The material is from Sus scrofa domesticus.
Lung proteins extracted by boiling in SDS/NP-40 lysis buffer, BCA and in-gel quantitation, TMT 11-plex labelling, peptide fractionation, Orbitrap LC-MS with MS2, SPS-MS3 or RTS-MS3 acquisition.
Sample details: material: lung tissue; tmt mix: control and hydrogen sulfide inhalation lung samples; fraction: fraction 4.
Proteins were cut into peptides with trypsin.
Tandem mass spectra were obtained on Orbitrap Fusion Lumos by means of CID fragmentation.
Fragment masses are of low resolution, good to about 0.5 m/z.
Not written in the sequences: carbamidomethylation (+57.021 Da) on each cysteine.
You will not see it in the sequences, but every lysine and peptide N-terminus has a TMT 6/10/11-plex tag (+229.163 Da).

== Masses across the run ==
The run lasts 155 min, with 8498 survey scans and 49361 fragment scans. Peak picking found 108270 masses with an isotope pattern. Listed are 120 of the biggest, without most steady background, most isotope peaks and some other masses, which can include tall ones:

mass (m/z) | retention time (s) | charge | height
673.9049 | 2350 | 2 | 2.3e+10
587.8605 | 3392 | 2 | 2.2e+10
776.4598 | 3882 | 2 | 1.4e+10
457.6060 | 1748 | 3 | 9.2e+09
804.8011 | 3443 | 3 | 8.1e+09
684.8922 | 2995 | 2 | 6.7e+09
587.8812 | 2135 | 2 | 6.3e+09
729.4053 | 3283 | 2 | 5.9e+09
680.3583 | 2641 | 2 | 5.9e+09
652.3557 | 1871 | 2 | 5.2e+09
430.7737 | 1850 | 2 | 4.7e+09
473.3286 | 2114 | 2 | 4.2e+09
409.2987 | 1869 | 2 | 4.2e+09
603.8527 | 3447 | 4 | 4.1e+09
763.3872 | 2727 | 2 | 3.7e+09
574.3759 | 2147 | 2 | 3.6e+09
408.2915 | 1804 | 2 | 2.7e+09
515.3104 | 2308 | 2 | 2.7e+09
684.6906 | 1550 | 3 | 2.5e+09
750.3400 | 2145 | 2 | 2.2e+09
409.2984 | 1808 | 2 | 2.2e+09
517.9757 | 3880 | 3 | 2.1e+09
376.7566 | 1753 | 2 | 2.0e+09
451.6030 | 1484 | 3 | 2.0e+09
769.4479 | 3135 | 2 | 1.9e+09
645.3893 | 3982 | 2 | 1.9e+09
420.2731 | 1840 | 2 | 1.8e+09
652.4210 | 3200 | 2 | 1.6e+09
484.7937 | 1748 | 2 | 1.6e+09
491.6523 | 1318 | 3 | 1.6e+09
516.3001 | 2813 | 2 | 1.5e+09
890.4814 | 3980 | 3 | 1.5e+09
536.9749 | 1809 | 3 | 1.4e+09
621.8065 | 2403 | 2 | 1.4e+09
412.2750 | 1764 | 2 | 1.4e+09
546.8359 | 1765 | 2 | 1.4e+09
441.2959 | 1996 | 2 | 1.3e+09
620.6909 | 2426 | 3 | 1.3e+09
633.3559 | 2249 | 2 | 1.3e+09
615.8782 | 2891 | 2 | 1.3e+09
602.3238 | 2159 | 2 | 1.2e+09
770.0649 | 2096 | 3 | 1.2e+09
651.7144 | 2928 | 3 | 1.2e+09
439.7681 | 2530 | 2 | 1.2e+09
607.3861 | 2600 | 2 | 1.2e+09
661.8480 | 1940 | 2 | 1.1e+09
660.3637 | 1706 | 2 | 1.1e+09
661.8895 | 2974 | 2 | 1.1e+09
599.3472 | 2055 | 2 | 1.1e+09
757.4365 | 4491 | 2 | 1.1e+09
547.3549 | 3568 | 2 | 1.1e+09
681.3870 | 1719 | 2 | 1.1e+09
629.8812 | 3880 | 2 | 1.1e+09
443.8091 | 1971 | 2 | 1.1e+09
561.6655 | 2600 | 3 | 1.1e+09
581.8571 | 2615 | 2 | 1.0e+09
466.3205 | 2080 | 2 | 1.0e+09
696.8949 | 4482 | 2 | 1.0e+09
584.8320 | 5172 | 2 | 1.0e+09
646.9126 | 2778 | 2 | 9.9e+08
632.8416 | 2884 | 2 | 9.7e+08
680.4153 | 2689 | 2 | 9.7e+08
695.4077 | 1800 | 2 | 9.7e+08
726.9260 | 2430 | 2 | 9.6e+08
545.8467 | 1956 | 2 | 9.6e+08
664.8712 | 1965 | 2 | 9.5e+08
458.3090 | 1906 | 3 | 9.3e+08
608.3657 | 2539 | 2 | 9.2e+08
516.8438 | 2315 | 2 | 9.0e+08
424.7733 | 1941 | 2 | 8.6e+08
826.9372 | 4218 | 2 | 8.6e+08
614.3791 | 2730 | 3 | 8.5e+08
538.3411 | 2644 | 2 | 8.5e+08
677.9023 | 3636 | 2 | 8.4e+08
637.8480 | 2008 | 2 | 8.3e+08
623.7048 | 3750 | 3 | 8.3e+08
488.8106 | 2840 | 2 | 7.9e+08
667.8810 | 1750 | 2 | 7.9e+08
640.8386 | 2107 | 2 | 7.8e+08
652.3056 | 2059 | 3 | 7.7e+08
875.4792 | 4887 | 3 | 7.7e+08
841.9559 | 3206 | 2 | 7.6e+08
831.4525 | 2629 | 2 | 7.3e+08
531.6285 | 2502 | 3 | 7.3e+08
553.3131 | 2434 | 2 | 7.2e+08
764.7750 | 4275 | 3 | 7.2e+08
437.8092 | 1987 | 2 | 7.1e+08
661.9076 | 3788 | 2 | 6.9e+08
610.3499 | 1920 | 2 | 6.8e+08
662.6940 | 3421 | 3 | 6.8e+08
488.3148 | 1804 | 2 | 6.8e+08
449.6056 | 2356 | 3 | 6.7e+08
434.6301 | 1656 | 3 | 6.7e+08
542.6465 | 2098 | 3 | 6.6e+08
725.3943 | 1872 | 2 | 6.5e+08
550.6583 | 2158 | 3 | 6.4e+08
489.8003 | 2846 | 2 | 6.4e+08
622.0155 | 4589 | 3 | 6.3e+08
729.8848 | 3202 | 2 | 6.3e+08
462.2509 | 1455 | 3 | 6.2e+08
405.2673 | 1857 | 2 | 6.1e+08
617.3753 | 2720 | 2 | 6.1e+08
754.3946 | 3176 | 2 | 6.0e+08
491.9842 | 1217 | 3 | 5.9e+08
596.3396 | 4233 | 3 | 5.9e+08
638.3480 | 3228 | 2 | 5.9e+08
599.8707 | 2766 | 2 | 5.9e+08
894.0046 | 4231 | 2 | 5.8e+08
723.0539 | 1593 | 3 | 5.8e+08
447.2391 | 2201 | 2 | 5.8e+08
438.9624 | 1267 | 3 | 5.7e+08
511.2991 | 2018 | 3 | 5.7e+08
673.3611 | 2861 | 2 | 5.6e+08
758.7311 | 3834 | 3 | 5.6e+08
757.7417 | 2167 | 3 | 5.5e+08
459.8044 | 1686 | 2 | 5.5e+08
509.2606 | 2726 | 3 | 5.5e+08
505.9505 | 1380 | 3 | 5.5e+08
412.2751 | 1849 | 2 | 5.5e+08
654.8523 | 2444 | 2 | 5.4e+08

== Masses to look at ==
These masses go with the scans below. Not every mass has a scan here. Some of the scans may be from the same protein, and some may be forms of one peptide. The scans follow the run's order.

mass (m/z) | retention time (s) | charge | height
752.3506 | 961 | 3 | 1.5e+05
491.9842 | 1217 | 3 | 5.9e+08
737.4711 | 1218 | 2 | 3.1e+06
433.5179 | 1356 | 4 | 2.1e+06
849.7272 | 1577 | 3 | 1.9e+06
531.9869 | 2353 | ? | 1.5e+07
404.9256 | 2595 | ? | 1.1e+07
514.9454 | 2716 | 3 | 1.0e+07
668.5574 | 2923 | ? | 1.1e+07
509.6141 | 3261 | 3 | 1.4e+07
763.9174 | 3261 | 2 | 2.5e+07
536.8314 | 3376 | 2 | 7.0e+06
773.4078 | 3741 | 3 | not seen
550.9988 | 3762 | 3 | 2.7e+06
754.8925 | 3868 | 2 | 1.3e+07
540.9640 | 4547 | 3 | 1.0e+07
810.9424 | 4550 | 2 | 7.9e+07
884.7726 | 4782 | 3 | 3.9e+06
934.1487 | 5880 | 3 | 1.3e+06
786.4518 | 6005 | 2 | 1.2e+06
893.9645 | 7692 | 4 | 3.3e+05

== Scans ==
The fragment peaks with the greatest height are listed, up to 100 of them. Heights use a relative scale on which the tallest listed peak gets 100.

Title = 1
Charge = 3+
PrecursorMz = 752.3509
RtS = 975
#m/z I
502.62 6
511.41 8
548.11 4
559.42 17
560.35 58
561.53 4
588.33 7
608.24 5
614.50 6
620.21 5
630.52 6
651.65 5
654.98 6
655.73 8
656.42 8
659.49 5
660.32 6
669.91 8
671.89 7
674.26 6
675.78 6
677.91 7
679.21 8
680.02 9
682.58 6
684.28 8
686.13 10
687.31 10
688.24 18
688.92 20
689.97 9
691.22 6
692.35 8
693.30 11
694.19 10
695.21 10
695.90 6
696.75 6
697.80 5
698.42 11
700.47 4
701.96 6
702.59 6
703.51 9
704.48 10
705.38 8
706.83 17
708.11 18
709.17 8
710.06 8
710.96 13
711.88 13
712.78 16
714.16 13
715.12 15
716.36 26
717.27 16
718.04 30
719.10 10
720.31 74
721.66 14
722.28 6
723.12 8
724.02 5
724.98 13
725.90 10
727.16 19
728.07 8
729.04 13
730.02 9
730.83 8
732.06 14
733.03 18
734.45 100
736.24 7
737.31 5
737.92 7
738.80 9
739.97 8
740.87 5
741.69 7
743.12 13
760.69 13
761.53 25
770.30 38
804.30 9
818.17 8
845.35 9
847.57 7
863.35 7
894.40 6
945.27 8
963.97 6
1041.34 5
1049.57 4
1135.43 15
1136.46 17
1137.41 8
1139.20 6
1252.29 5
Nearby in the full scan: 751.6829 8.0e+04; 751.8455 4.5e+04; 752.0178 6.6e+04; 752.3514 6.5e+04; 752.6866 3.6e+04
Fragment assignments: nothing assigned
Sequence: no reliable match

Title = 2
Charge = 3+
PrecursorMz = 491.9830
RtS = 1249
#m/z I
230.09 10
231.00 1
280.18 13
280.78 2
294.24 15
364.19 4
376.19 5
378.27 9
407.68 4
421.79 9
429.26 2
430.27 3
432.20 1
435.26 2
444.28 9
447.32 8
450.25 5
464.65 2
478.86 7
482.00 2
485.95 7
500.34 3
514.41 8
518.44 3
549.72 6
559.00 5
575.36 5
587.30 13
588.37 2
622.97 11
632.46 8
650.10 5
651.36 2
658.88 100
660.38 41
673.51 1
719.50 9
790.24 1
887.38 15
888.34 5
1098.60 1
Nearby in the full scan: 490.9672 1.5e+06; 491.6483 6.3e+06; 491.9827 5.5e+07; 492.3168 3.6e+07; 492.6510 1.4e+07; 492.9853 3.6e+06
Fragment assignments: 376.19 (y1 +K); 447.32 (y2 +A); 518.44 (y3 +A); 575.36 (y4 +G); 887.38 (y8); 444.28 (y8^2); 587.30 (b1 +K); 294.24 (b1^2); 450.25 (b5^2); 478.86 (b6^2 +G); 514.41 (b7^2 +A); 1098.60 (b8 +A); 549.72 (b8^2); 430.27 (y2-17); 500.34 (y3-18); 485.95 (precursor-18^3); 588.37 (b1+i); 888.34 (y8+i)
Sequence: KASGPGAAK
Conf.: 98%

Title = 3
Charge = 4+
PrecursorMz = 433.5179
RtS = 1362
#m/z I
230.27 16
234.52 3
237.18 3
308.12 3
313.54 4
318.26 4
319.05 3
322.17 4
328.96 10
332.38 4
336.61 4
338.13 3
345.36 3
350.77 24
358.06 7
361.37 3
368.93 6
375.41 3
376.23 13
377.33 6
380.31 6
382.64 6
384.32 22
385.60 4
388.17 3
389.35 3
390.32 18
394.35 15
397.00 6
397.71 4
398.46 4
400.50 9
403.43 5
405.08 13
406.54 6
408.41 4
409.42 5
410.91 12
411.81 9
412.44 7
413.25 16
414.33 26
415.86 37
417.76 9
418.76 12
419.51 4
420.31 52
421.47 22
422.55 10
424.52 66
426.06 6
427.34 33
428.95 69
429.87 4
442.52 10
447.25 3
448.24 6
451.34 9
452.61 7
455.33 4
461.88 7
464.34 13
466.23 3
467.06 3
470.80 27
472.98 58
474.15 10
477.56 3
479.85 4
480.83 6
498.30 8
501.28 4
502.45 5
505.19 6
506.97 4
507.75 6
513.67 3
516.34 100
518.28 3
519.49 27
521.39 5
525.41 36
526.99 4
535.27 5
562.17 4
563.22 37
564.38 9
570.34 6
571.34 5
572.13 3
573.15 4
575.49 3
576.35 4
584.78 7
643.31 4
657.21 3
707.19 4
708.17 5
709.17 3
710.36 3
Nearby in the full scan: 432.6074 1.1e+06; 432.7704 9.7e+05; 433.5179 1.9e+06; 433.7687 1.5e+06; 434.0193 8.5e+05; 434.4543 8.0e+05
Fragment assignments: 376.23 (y1 +K); 415.86 (y3^2 +KP); 472.98 (y4^2 +N); 516.34 (y5^2 +S); 464.34 (b2 +AY); 563.22 (b3 +V); 350.77 (b4^2 +H); 394.35 (b5^2 +S); 451.34 (b6^2 +N); 420.31 (b7^3 +K); 428.95 (precursor-18^4); 564.38 (b3+i)
Sequence: AYVHSNKPK
Conf.: 99%

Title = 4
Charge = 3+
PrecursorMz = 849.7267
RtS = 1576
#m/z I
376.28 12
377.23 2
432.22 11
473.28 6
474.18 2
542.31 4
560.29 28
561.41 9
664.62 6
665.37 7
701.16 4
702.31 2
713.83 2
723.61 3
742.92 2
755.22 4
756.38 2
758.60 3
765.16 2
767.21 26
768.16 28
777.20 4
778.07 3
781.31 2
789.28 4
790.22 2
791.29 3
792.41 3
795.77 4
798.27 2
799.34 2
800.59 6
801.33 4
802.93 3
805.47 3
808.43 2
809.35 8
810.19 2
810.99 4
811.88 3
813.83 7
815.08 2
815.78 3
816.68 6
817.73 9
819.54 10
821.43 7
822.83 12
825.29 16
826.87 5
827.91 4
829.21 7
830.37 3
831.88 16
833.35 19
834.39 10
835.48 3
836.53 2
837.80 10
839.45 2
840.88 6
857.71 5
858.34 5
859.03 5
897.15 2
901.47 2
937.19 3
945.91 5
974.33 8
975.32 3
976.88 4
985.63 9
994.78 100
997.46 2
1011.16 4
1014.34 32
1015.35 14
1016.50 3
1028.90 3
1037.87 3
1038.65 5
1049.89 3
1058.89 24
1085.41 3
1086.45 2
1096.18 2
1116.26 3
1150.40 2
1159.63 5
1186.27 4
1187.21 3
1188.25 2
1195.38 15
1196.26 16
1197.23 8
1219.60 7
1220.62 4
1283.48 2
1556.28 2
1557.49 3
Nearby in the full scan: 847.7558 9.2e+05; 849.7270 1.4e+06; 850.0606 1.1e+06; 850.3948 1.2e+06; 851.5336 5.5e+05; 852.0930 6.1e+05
Fragment assignments: 376.28 (y1 +K); 473.28 (y2 +P); 560.29 (y3 +S); 833.35 (y6 +SAD); 1219.60 (y10); 767.21 (y13^2 +ASR); 976.88 (y17^2); 1058.89 (y18^2 +Y); 432.22 (b2 +SD); 755.22 (b4 +YC); 1014.34 (b7 +SGD); 1085.41 (b8 +A); 994.78 (b17^2); 1037.87 (b18^2 +S); 542.31 (y3-18); 985.63 (b17-18^2); 825.29 (y14^2 or b5-17); 377.23 (y1+i); 474.18 (y2+i); 561.41 (y3+i); 756.38 (b4+i); 834.39 (y6+i); 1015.35 (b7+i); 1220.62 (y10+i)
Sequence: SDYCSGDASRPSSDSADSPK
Conf.: 99%

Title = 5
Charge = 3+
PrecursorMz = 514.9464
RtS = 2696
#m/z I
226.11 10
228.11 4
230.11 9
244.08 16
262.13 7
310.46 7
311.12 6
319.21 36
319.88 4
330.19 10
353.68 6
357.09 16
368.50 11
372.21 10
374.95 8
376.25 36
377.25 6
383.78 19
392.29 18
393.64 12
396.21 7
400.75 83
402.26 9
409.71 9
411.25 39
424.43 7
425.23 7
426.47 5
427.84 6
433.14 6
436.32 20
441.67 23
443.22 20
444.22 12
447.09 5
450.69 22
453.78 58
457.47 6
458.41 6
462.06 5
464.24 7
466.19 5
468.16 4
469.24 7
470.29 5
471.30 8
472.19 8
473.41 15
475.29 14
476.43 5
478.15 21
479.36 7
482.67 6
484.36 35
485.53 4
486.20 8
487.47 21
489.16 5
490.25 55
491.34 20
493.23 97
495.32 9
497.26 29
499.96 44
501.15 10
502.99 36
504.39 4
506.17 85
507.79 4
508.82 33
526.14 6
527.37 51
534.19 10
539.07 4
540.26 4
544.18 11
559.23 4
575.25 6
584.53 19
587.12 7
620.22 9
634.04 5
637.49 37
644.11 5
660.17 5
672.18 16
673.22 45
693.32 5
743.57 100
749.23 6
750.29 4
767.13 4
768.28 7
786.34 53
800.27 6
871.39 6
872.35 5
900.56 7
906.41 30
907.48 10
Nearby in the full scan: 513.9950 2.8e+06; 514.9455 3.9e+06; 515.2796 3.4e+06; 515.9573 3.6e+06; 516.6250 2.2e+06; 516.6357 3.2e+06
Fragment assignments: 376.25 (y1 +K); 490.25 (y2 +N); 637.49 (y3 +M[+15.9949]); 319.21 (y3^2); 800.27 (y4 +Y); 400.75 (y4^2); 871.39 (y5 +A); 436.32 (y5^2); 493.23 (y6^2 +I); 559.23 (b3 +DVD); 672.18 (b4 +I); 743.57 (b5 +A); 372.21 (b5^2); 906.41 (b6 +Y); 453.78 (b6^2); 527.37 (b7^2 +M[+15.9949]); 584.53 (b8^2 +N); 620.22 (y3-17); 508.82 (precursor-18^3); 377.25 (y1+i); 491.34 (y2+i); 907.48 (b6+i)
Sequence: DVDIAYM[+15.9949]NK
Conf.: 99%

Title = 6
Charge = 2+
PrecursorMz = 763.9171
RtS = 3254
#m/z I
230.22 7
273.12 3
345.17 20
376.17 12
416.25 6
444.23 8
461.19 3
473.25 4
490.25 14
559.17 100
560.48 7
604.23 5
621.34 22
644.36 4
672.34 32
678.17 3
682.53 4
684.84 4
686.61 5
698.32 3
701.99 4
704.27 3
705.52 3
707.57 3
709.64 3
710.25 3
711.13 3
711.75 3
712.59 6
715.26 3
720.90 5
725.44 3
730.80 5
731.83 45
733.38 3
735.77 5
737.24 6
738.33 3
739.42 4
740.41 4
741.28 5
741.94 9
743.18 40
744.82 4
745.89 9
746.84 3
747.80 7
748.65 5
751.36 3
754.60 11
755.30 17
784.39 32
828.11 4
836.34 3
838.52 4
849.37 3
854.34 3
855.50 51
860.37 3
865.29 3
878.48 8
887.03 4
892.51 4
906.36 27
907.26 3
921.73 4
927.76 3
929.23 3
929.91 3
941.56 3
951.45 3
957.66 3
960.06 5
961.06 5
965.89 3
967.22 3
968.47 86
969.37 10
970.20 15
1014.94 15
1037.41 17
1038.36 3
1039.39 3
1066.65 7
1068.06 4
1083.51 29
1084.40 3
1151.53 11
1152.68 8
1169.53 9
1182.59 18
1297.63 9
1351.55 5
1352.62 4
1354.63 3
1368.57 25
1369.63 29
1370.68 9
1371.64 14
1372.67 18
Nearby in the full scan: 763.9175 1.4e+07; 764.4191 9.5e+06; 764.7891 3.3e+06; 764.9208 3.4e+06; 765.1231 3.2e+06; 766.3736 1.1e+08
Relative to scan 5, the neutral mass is about 16.00 Da lighter. Shared peaks include that scan's b3, b4, b5, b6, y1 and y2. Shifted by that mass: that scan's y3 to 621.34, y4 to 784.39, y5 to 855.50.
Fragment assignments: 376.17 (y1 +K); 490.25 (y2 +N); 621.34 (y3 +M); 784.39 (y4 +Y); 855.50 (y5 +A); 968.47 (y6 +I); 1083.51 (y7 +D); 1182.59 (y8 +V); 345.17 (b1 +D); 444.23 (b2 +V); 559.17 (b3 +D); 672.34 (b4 +I); 743.18 (b5 +A); 906.36 (b6 +Y); 1037.41 (b7 +M); 1151.53 (b8 +N); 473.25 (y2-17); 604.23 (y3-17); 951.45 (y6-17); 725.44 (b5-18); 416.25 (a2); 644.36 (a4); 907.26 (b6+i); 969.37 (y6+i); 1038.36 (b7+i); 1084.40 (y7+i); 1152.68 (b8+i)
Sequence: DVDIAYMNK
Conf.: 99%

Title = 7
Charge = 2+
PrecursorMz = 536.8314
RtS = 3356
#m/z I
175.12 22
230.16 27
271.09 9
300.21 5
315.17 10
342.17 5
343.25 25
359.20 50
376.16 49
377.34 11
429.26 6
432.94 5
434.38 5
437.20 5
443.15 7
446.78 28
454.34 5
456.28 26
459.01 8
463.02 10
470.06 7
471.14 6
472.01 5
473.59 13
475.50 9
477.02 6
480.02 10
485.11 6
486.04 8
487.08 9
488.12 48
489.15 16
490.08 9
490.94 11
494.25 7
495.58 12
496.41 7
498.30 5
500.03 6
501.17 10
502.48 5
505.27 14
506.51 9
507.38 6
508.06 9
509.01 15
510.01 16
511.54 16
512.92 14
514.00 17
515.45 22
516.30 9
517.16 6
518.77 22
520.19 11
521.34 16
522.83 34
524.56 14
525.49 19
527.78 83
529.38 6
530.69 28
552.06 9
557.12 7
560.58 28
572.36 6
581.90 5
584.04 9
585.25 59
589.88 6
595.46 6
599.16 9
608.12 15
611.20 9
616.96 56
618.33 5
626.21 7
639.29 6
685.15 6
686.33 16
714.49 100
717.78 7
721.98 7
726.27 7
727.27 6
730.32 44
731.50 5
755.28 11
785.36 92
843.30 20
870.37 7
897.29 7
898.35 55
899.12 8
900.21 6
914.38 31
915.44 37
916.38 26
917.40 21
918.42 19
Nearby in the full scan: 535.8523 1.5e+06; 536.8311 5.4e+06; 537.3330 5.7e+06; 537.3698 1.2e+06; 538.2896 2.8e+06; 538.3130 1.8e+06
Fragment assignments: 175.12 (y1 +R); 359.20 (y3 +AI); 488.12 (y4 +E); 616.96 (y5 +E); 730.32 (y6 +L); 343.25 (b1 +I); 456.28 (b2 +L); 585.25 (b3 +E); 714.49 (b4 +E); 785.36 (b5 +A); 898.35 (b6 +I); 271.09 (y2-17); 342.17 (y3-17); 315.17 (a1); 527.78 (precursor-18^2); 489.15 (y4+i); 731.50 (y6+i)
Sequence: ILEEAIR
Conf.: 90%
Other candidates: LLEEALR (10%)
I/L variants: identical fragment masses.

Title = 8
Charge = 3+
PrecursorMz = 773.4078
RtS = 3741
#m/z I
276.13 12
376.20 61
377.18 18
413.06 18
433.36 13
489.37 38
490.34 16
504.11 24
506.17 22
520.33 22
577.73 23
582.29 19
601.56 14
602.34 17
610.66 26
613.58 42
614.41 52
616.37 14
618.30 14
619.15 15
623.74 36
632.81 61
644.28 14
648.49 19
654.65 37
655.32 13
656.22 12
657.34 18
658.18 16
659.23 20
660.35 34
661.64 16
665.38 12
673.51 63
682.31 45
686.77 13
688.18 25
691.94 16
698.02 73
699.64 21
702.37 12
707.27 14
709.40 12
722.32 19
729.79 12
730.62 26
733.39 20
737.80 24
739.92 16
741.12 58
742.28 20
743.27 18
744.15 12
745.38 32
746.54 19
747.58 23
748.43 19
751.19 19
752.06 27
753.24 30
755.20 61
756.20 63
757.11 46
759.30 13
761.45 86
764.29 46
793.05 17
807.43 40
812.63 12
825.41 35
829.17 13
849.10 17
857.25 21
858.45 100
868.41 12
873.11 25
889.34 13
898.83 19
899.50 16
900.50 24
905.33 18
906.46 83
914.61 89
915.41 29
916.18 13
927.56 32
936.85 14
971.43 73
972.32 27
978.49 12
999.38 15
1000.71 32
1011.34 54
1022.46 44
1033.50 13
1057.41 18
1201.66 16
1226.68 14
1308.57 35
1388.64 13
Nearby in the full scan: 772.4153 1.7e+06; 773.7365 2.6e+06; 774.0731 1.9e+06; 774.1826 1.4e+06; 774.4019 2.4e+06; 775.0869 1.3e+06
Fragment assignments: 504.11 (y6); 807.43 (y9 +N[+0.9840]ST); 906.46 (y10 +V); 660.35 (y14^2); 745.38 (y16^2 +AV); 616.37 (b4); 673.51 (b5 +G); 900.50 (b8 +VGA); 1226.68 (b11 +VNI); 657.34 (b12^2 +S); 707.27 (b13^2 +V); 936.85 (b18^2); 1000.71 (b20^2 +GA); 655.32 (b5-18); 698.02 (b13-18^2); 927.56 (b18-18^2)
Sequence: LTGDGVGAVNISVVN[+0.9840]STGGAGSR
Conf.: 85%
Other candidates: something else (15%)

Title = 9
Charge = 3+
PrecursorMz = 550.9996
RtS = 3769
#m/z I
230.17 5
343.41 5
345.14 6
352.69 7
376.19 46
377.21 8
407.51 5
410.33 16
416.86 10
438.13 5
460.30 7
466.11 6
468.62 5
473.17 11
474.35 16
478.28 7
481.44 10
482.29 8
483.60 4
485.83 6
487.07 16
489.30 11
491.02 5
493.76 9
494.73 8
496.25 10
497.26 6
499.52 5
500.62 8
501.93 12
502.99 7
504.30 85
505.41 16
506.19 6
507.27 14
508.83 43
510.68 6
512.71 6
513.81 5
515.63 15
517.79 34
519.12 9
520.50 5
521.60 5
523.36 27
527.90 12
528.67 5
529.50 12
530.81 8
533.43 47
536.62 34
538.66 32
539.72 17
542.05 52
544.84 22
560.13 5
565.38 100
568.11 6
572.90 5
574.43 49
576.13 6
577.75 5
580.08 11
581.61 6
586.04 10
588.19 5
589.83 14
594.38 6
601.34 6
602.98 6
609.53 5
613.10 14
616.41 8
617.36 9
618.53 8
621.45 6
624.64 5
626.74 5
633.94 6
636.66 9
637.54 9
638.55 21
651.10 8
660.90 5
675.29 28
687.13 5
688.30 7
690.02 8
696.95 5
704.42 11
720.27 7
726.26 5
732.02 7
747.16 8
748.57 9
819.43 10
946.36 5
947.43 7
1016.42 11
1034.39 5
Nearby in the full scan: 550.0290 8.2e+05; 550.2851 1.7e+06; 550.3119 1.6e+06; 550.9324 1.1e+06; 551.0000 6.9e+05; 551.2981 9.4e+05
Fragment assignments: 376.19 (y1 +K); 504.30 (y2 +Q); 617.36 (y3 +L); 704.42 (y4 +S); 416.86 (y5^2 +Q); 720.27 (b4); 819.43 (b5 +V); 947.43 (b6 +Q); 474.35 (b6^2); 517.79 (b7^2 +S); 574.43 (b8^2 +L); 638.55 (b9^2 +Q); 508.83 (b7-18^2); 565.38 (b8-18^2); 529.50 (a3); 410.33 (b5^2 or b2-18); 377.21 (y1+i); 505.41 (y2+i)
Sequence: VVEYVQSLQK
Conf.: 99%

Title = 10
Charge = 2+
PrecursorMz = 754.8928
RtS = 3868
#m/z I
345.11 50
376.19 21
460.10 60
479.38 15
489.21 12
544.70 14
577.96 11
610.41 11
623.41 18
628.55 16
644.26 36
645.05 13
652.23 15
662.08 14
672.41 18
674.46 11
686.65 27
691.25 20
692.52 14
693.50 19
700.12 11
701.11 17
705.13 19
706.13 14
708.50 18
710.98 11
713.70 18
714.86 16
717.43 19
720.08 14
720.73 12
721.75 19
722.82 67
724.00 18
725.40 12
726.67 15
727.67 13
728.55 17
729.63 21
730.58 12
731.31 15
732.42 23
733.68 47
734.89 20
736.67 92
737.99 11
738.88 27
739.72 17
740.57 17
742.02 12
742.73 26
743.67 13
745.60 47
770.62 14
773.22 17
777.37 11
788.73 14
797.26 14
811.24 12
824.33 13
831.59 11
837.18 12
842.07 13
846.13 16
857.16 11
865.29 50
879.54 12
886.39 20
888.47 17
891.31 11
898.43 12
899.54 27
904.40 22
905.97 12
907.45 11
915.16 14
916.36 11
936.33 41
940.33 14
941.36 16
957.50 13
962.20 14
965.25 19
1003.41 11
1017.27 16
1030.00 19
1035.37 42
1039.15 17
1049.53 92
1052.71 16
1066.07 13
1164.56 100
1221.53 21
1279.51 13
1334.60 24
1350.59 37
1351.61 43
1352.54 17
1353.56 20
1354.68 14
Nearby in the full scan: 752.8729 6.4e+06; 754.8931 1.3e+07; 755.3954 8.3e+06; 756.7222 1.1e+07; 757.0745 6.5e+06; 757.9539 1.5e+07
Fragment assignments: 644.26 (y6); 886.39 (y8 +LE); 1049.53 (y9 +Y); 1164.56 (y10 +D); 460.10 (b2 +DD); 865.29 (b5 +YLE); 936.33 (b6 +A); 1035.37 (b7 +V); 1221.53 (b9 +EG); 1334.60 (b10 +I); 345.11 (y3 or b1); 745.60 (precursor-18^2)
Sequence: DDYLEAVEGIR
Conf.: 99%

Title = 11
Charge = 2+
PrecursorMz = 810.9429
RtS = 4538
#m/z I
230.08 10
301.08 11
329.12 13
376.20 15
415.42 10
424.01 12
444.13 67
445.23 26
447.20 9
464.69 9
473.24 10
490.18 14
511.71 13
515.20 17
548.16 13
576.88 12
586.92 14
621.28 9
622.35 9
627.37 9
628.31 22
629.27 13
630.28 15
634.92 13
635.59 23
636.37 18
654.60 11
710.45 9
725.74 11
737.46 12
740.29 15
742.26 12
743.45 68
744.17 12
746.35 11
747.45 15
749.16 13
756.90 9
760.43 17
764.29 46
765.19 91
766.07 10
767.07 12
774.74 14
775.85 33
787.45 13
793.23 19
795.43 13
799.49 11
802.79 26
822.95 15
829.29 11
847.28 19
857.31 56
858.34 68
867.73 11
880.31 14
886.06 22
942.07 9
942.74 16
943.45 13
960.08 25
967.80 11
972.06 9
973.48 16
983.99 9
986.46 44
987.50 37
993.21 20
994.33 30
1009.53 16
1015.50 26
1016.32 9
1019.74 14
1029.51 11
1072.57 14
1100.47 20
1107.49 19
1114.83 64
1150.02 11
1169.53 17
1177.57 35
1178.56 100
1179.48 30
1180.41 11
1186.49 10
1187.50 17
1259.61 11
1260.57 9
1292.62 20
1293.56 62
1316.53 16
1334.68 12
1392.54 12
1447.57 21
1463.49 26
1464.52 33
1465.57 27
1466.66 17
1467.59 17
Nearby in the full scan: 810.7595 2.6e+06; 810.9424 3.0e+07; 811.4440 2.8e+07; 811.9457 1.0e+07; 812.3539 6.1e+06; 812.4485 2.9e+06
Fragment assignments: 764.29 (y6); 1177.57 (y10); 1292.62 (y11 +D); 329.12 (b1 +V); 444.13 (b2 +D); 515.20 (b3 +A); 628.31 (b4 +L); 742.26 (b5 +N); 857.31 (b6 +D); 986.46 (b7 +E); 1186.49 (b9 +IS); 1169.53 (b9-17); 1316.53 (b10-17); 301.08 (a1); 445.23 (b2+i)
Sequence: VDALNDEISFLR
Conf.: 99%

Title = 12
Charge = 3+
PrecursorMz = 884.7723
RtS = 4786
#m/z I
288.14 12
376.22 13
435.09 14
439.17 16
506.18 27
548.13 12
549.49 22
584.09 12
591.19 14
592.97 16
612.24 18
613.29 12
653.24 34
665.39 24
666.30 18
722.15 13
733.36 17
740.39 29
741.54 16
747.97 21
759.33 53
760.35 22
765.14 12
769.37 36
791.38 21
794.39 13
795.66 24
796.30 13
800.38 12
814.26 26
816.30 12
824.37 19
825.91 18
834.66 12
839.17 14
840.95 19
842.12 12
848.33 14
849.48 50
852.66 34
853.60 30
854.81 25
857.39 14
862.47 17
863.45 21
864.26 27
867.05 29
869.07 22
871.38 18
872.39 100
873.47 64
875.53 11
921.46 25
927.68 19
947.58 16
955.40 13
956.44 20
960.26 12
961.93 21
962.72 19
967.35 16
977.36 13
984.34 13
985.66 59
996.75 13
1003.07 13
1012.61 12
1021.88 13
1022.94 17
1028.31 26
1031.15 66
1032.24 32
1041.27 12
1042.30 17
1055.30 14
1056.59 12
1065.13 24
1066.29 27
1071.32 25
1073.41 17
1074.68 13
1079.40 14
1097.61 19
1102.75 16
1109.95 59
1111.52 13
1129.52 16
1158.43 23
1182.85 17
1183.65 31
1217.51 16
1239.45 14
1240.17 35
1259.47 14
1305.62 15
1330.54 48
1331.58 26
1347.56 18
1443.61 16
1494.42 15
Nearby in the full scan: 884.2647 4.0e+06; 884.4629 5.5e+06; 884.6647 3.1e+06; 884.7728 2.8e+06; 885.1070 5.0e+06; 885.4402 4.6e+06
Fragment assignments: 288.14 (y2 +IR); 506.18 (y4 +AM[+15.9949]); 653.24 (y5 +F); 740.39 (y6 +S); 984.34 (y8 +DE); 1071.32 (y9 +S); 1158.43 (y10 +S); 814.26 (y14^2); 947.58 (y17^2 +LPG); 759.33 (b5); 872.39 (b6 +L); 1097.61 (b9 +PGA); 1347.56 (b11 +SY); 747.97 (b12^2 +F); 791.38 (b13^2 +S); 1109.95 (b19^2); 1239.45 (b21^2 +M[+15.9949]I); 967.35 (y8-17); 769.37 (y13-18^2); 665.39 (b11-18^2); 435.09 (y3 or y7^2); 741.54 (y6+i); 760.35 (b5+i); 873.47 (b6+i)
Sequence: ETVTVLPGASYFSSDESFAM[+15.9949]IR
Conf.: 99%

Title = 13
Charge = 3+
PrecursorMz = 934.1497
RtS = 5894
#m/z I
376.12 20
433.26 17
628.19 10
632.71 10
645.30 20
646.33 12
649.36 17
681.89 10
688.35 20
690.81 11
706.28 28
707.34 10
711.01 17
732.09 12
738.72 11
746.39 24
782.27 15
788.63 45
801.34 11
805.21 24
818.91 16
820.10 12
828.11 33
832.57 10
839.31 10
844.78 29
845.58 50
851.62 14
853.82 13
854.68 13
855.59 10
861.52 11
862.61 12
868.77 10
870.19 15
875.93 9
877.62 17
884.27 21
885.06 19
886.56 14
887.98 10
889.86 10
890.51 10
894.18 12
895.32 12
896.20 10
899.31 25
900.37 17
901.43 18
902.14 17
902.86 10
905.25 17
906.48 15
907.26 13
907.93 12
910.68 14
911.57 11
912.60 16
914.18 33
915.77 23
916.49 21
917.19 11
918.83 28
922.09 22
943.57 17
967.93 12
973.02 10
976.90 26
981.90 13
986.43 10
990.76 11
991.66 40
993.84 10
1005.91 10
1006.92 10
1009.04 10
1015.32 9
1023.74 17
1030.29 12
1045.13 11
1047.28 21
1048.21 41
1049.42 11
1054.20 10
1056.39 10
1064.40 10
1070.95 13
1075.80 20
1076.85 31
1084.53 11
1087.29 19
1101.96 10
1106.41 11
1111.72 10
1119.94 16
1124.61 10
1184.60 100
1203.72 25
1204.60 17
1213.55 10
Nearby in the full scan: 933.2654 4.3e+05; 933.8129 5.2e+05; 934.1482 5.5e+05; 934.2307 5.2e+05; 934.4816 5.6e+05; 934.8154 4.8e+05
Fragment assignments: 433.26 (y2 +GK); 649.36 (y4 +DT); 706.28 (y5 +G); 1111.72 (y8 +YEL); 782.27 (b4); 732.09 (b10^2); 788.63 (b11^2 +L); 707.34 (y5+i)
Sequence: FQNYLTM[+15.9949]DGFLLYELGDTGK isolated at M+1
Conf.: 70%
Other candidates: something else (30%)

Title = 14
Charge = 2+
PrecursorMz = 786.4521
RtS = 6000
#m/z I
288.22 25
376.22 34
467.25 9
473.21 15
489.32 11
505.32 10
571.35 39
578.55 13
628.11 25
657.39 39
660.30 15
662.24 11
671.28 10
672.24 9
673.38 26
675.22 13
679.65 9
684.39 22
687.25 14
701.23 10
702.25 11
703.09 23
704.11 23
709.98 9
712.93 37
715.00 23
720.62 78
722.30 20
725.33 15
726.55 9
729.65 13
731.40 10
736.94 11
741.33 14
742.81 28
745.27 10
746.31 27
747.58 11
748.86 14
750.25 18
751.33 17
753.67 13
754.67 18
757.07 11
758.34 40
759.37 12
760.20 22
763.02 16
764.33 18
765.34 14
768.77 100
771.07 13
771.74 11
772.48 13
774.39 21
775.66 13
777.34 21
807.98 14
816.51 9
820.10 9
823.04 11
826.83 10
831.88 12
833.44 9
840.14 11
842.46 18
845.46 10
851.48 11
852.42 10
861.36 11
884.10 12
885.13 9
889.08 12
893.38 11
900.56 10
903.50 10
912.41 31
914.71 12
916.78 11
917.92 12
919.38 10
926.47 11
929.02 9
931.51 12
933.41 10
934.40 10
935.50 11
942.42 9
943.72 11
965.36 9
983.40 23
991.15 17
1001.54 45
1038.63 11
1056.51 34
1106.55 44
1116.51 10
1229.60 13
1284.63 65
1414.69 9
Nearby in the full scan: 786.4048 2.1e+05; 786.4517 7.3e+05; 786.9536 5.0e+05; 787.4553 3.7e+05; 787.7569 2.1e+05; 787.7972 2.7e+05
Fragment assignments: 288.22 (y2 +LR); 660.30 (y5 +AWD); 1001.54 (y8 +LVE); 1116.51 (y9 +D); 1229.60 (y10 +L); 571.35 (b3 +LLD); 684.39 (b4 +L); 912.41 (b6 +VE); 1284.63 (b9 +AWD); 983.40 (b7 or y8-18); 777.34 (precursor-18^2)
Sequence: LLDLVEAWDLR
Conf.: 99%

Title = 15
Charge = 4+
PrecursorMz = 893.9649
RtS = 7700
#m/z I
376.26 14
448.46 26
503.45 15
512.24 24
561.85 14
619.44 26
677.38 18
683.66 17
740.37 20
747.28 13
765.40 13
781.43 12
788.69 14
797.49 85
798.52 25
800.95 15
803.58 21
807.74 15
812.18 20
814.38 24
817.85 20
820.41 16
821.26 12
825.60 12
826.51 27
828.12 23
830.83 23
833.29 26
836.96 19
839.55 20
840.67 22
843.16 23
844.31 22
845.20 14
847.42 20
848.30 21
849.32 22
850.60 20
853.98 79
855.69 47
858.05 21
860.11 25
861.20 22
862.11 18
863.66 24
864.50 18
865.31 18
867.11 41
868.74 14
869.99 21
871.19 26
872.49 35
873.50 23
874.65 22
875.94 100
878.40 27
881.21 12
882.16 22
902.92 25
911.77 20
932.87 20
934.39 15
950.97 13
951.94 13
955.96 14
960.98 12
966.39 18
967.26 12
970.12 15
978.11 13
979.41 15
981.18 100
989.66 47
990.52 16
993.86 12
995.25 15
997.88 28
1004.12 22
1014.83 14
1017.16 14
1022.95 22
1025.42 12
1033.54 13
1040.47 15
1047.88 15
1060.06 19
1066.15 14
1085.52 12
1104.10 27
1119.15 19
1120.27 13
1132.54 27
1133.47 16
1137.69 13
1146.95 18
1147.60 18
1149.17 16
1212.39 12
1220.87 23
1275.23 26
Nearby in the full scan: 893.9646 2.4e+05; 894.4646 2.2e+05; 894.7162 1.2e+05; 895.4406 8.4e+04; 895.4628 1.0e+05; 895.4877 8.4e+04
Fragment assignments: nothing assigned
Sequence: no confident match

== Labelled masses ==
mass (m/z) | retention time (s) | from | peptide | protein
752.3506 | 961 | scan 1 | unknown | -
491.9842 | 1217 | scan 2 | KASGPGAAK | NUP214
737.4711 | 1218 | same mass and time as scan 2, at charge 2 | KASGPGAAK | NUP214
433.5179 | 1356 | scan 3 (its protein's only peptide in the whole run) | AYVHSNKPK | ODR4 (rests on one peptide)
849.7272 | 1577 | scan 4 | SDYCSGDASRPSSDSADSPK | ARHGEF12
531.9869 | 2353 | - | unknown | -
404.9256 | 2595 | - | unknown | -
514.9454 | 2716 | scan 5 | DVDIAYM[+15.9949]NK | Keratin, type II cytoskeletal 7 (A0A4X1WC36) (or a close relative)
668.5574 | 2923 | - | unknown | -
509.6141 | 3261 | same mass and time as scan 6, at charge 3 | DVDIAYMNK | Keratin, type II cytoskeletal 7 (A0A4X1WC36) (or a close relative)
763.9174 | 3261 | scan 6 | DVDIAYMNK | Keratin, type II cytoskeletal 7 (A0A4X1WC36) (or a close relative)
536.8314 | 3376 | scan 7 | ILEEAIR | OXCT1
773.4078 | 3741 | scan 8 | LTGDGVGAVNISVVN[+0.9840]STGGAGSR | Keratin, type II cytoskeletal 7 (A0A4X1WC36) (or a close relative)
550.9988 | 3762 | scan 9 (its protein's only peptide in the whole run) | VVEYVQSLQK | Geranylgeranyl transferase type-2 subunit beta (A0A8D1U479) (rests on one peptide)
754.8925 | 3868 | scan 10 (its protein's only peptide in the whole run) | DDYLEAVEGIR | alpha-1,2-Mannosidase (A0A8D0YH30) (rests on one peptide)
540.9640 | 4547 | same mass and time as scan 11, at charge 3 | VDALNDEISFLR | Keratin, type II cytoskeletal 7 (A0A4X1WC36) (or a close relative)
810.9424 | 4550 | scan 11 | VDALNDEISFLR | Keratin, type II cytoskeletal 7 (A0A4X1WC36) (or a close relative)
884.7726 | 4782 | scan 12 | ETVTVLPGASYFSSDESFAM[+15.9949]IR | OXCT1
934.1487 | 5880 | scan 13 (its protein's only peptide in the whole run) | FQNYLTM[+15.9949]DGFLLYELGDTGK isolated at M+1 (uncertain) | TMX3, if the peptide is right (rests on one peptide)
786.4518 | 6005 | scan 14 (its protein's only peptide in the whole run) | LLDLVEAWDLR | Maestro heat like repeat family member 1 (A0A4X1UPW3) (rests on one peptide)
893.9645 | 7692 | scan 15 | unknown | -

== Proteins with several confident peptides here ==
- Scans 5, 6, 8 and 11: 3 peptides of Keratin, type II cytoskeletal 7 (A0A4X1WC36). These scans cover residues 203-211, 218-229 and 406-428 of its 468 residues.
- Scans 7 and 12: 2 peptides of Succinyl-CoA:3-ketoacid coenzyme A transferase 1, mitochondrial (OXCT1, Q29551). These scans cover residues 198-204 and 369-390 of its 520 residues.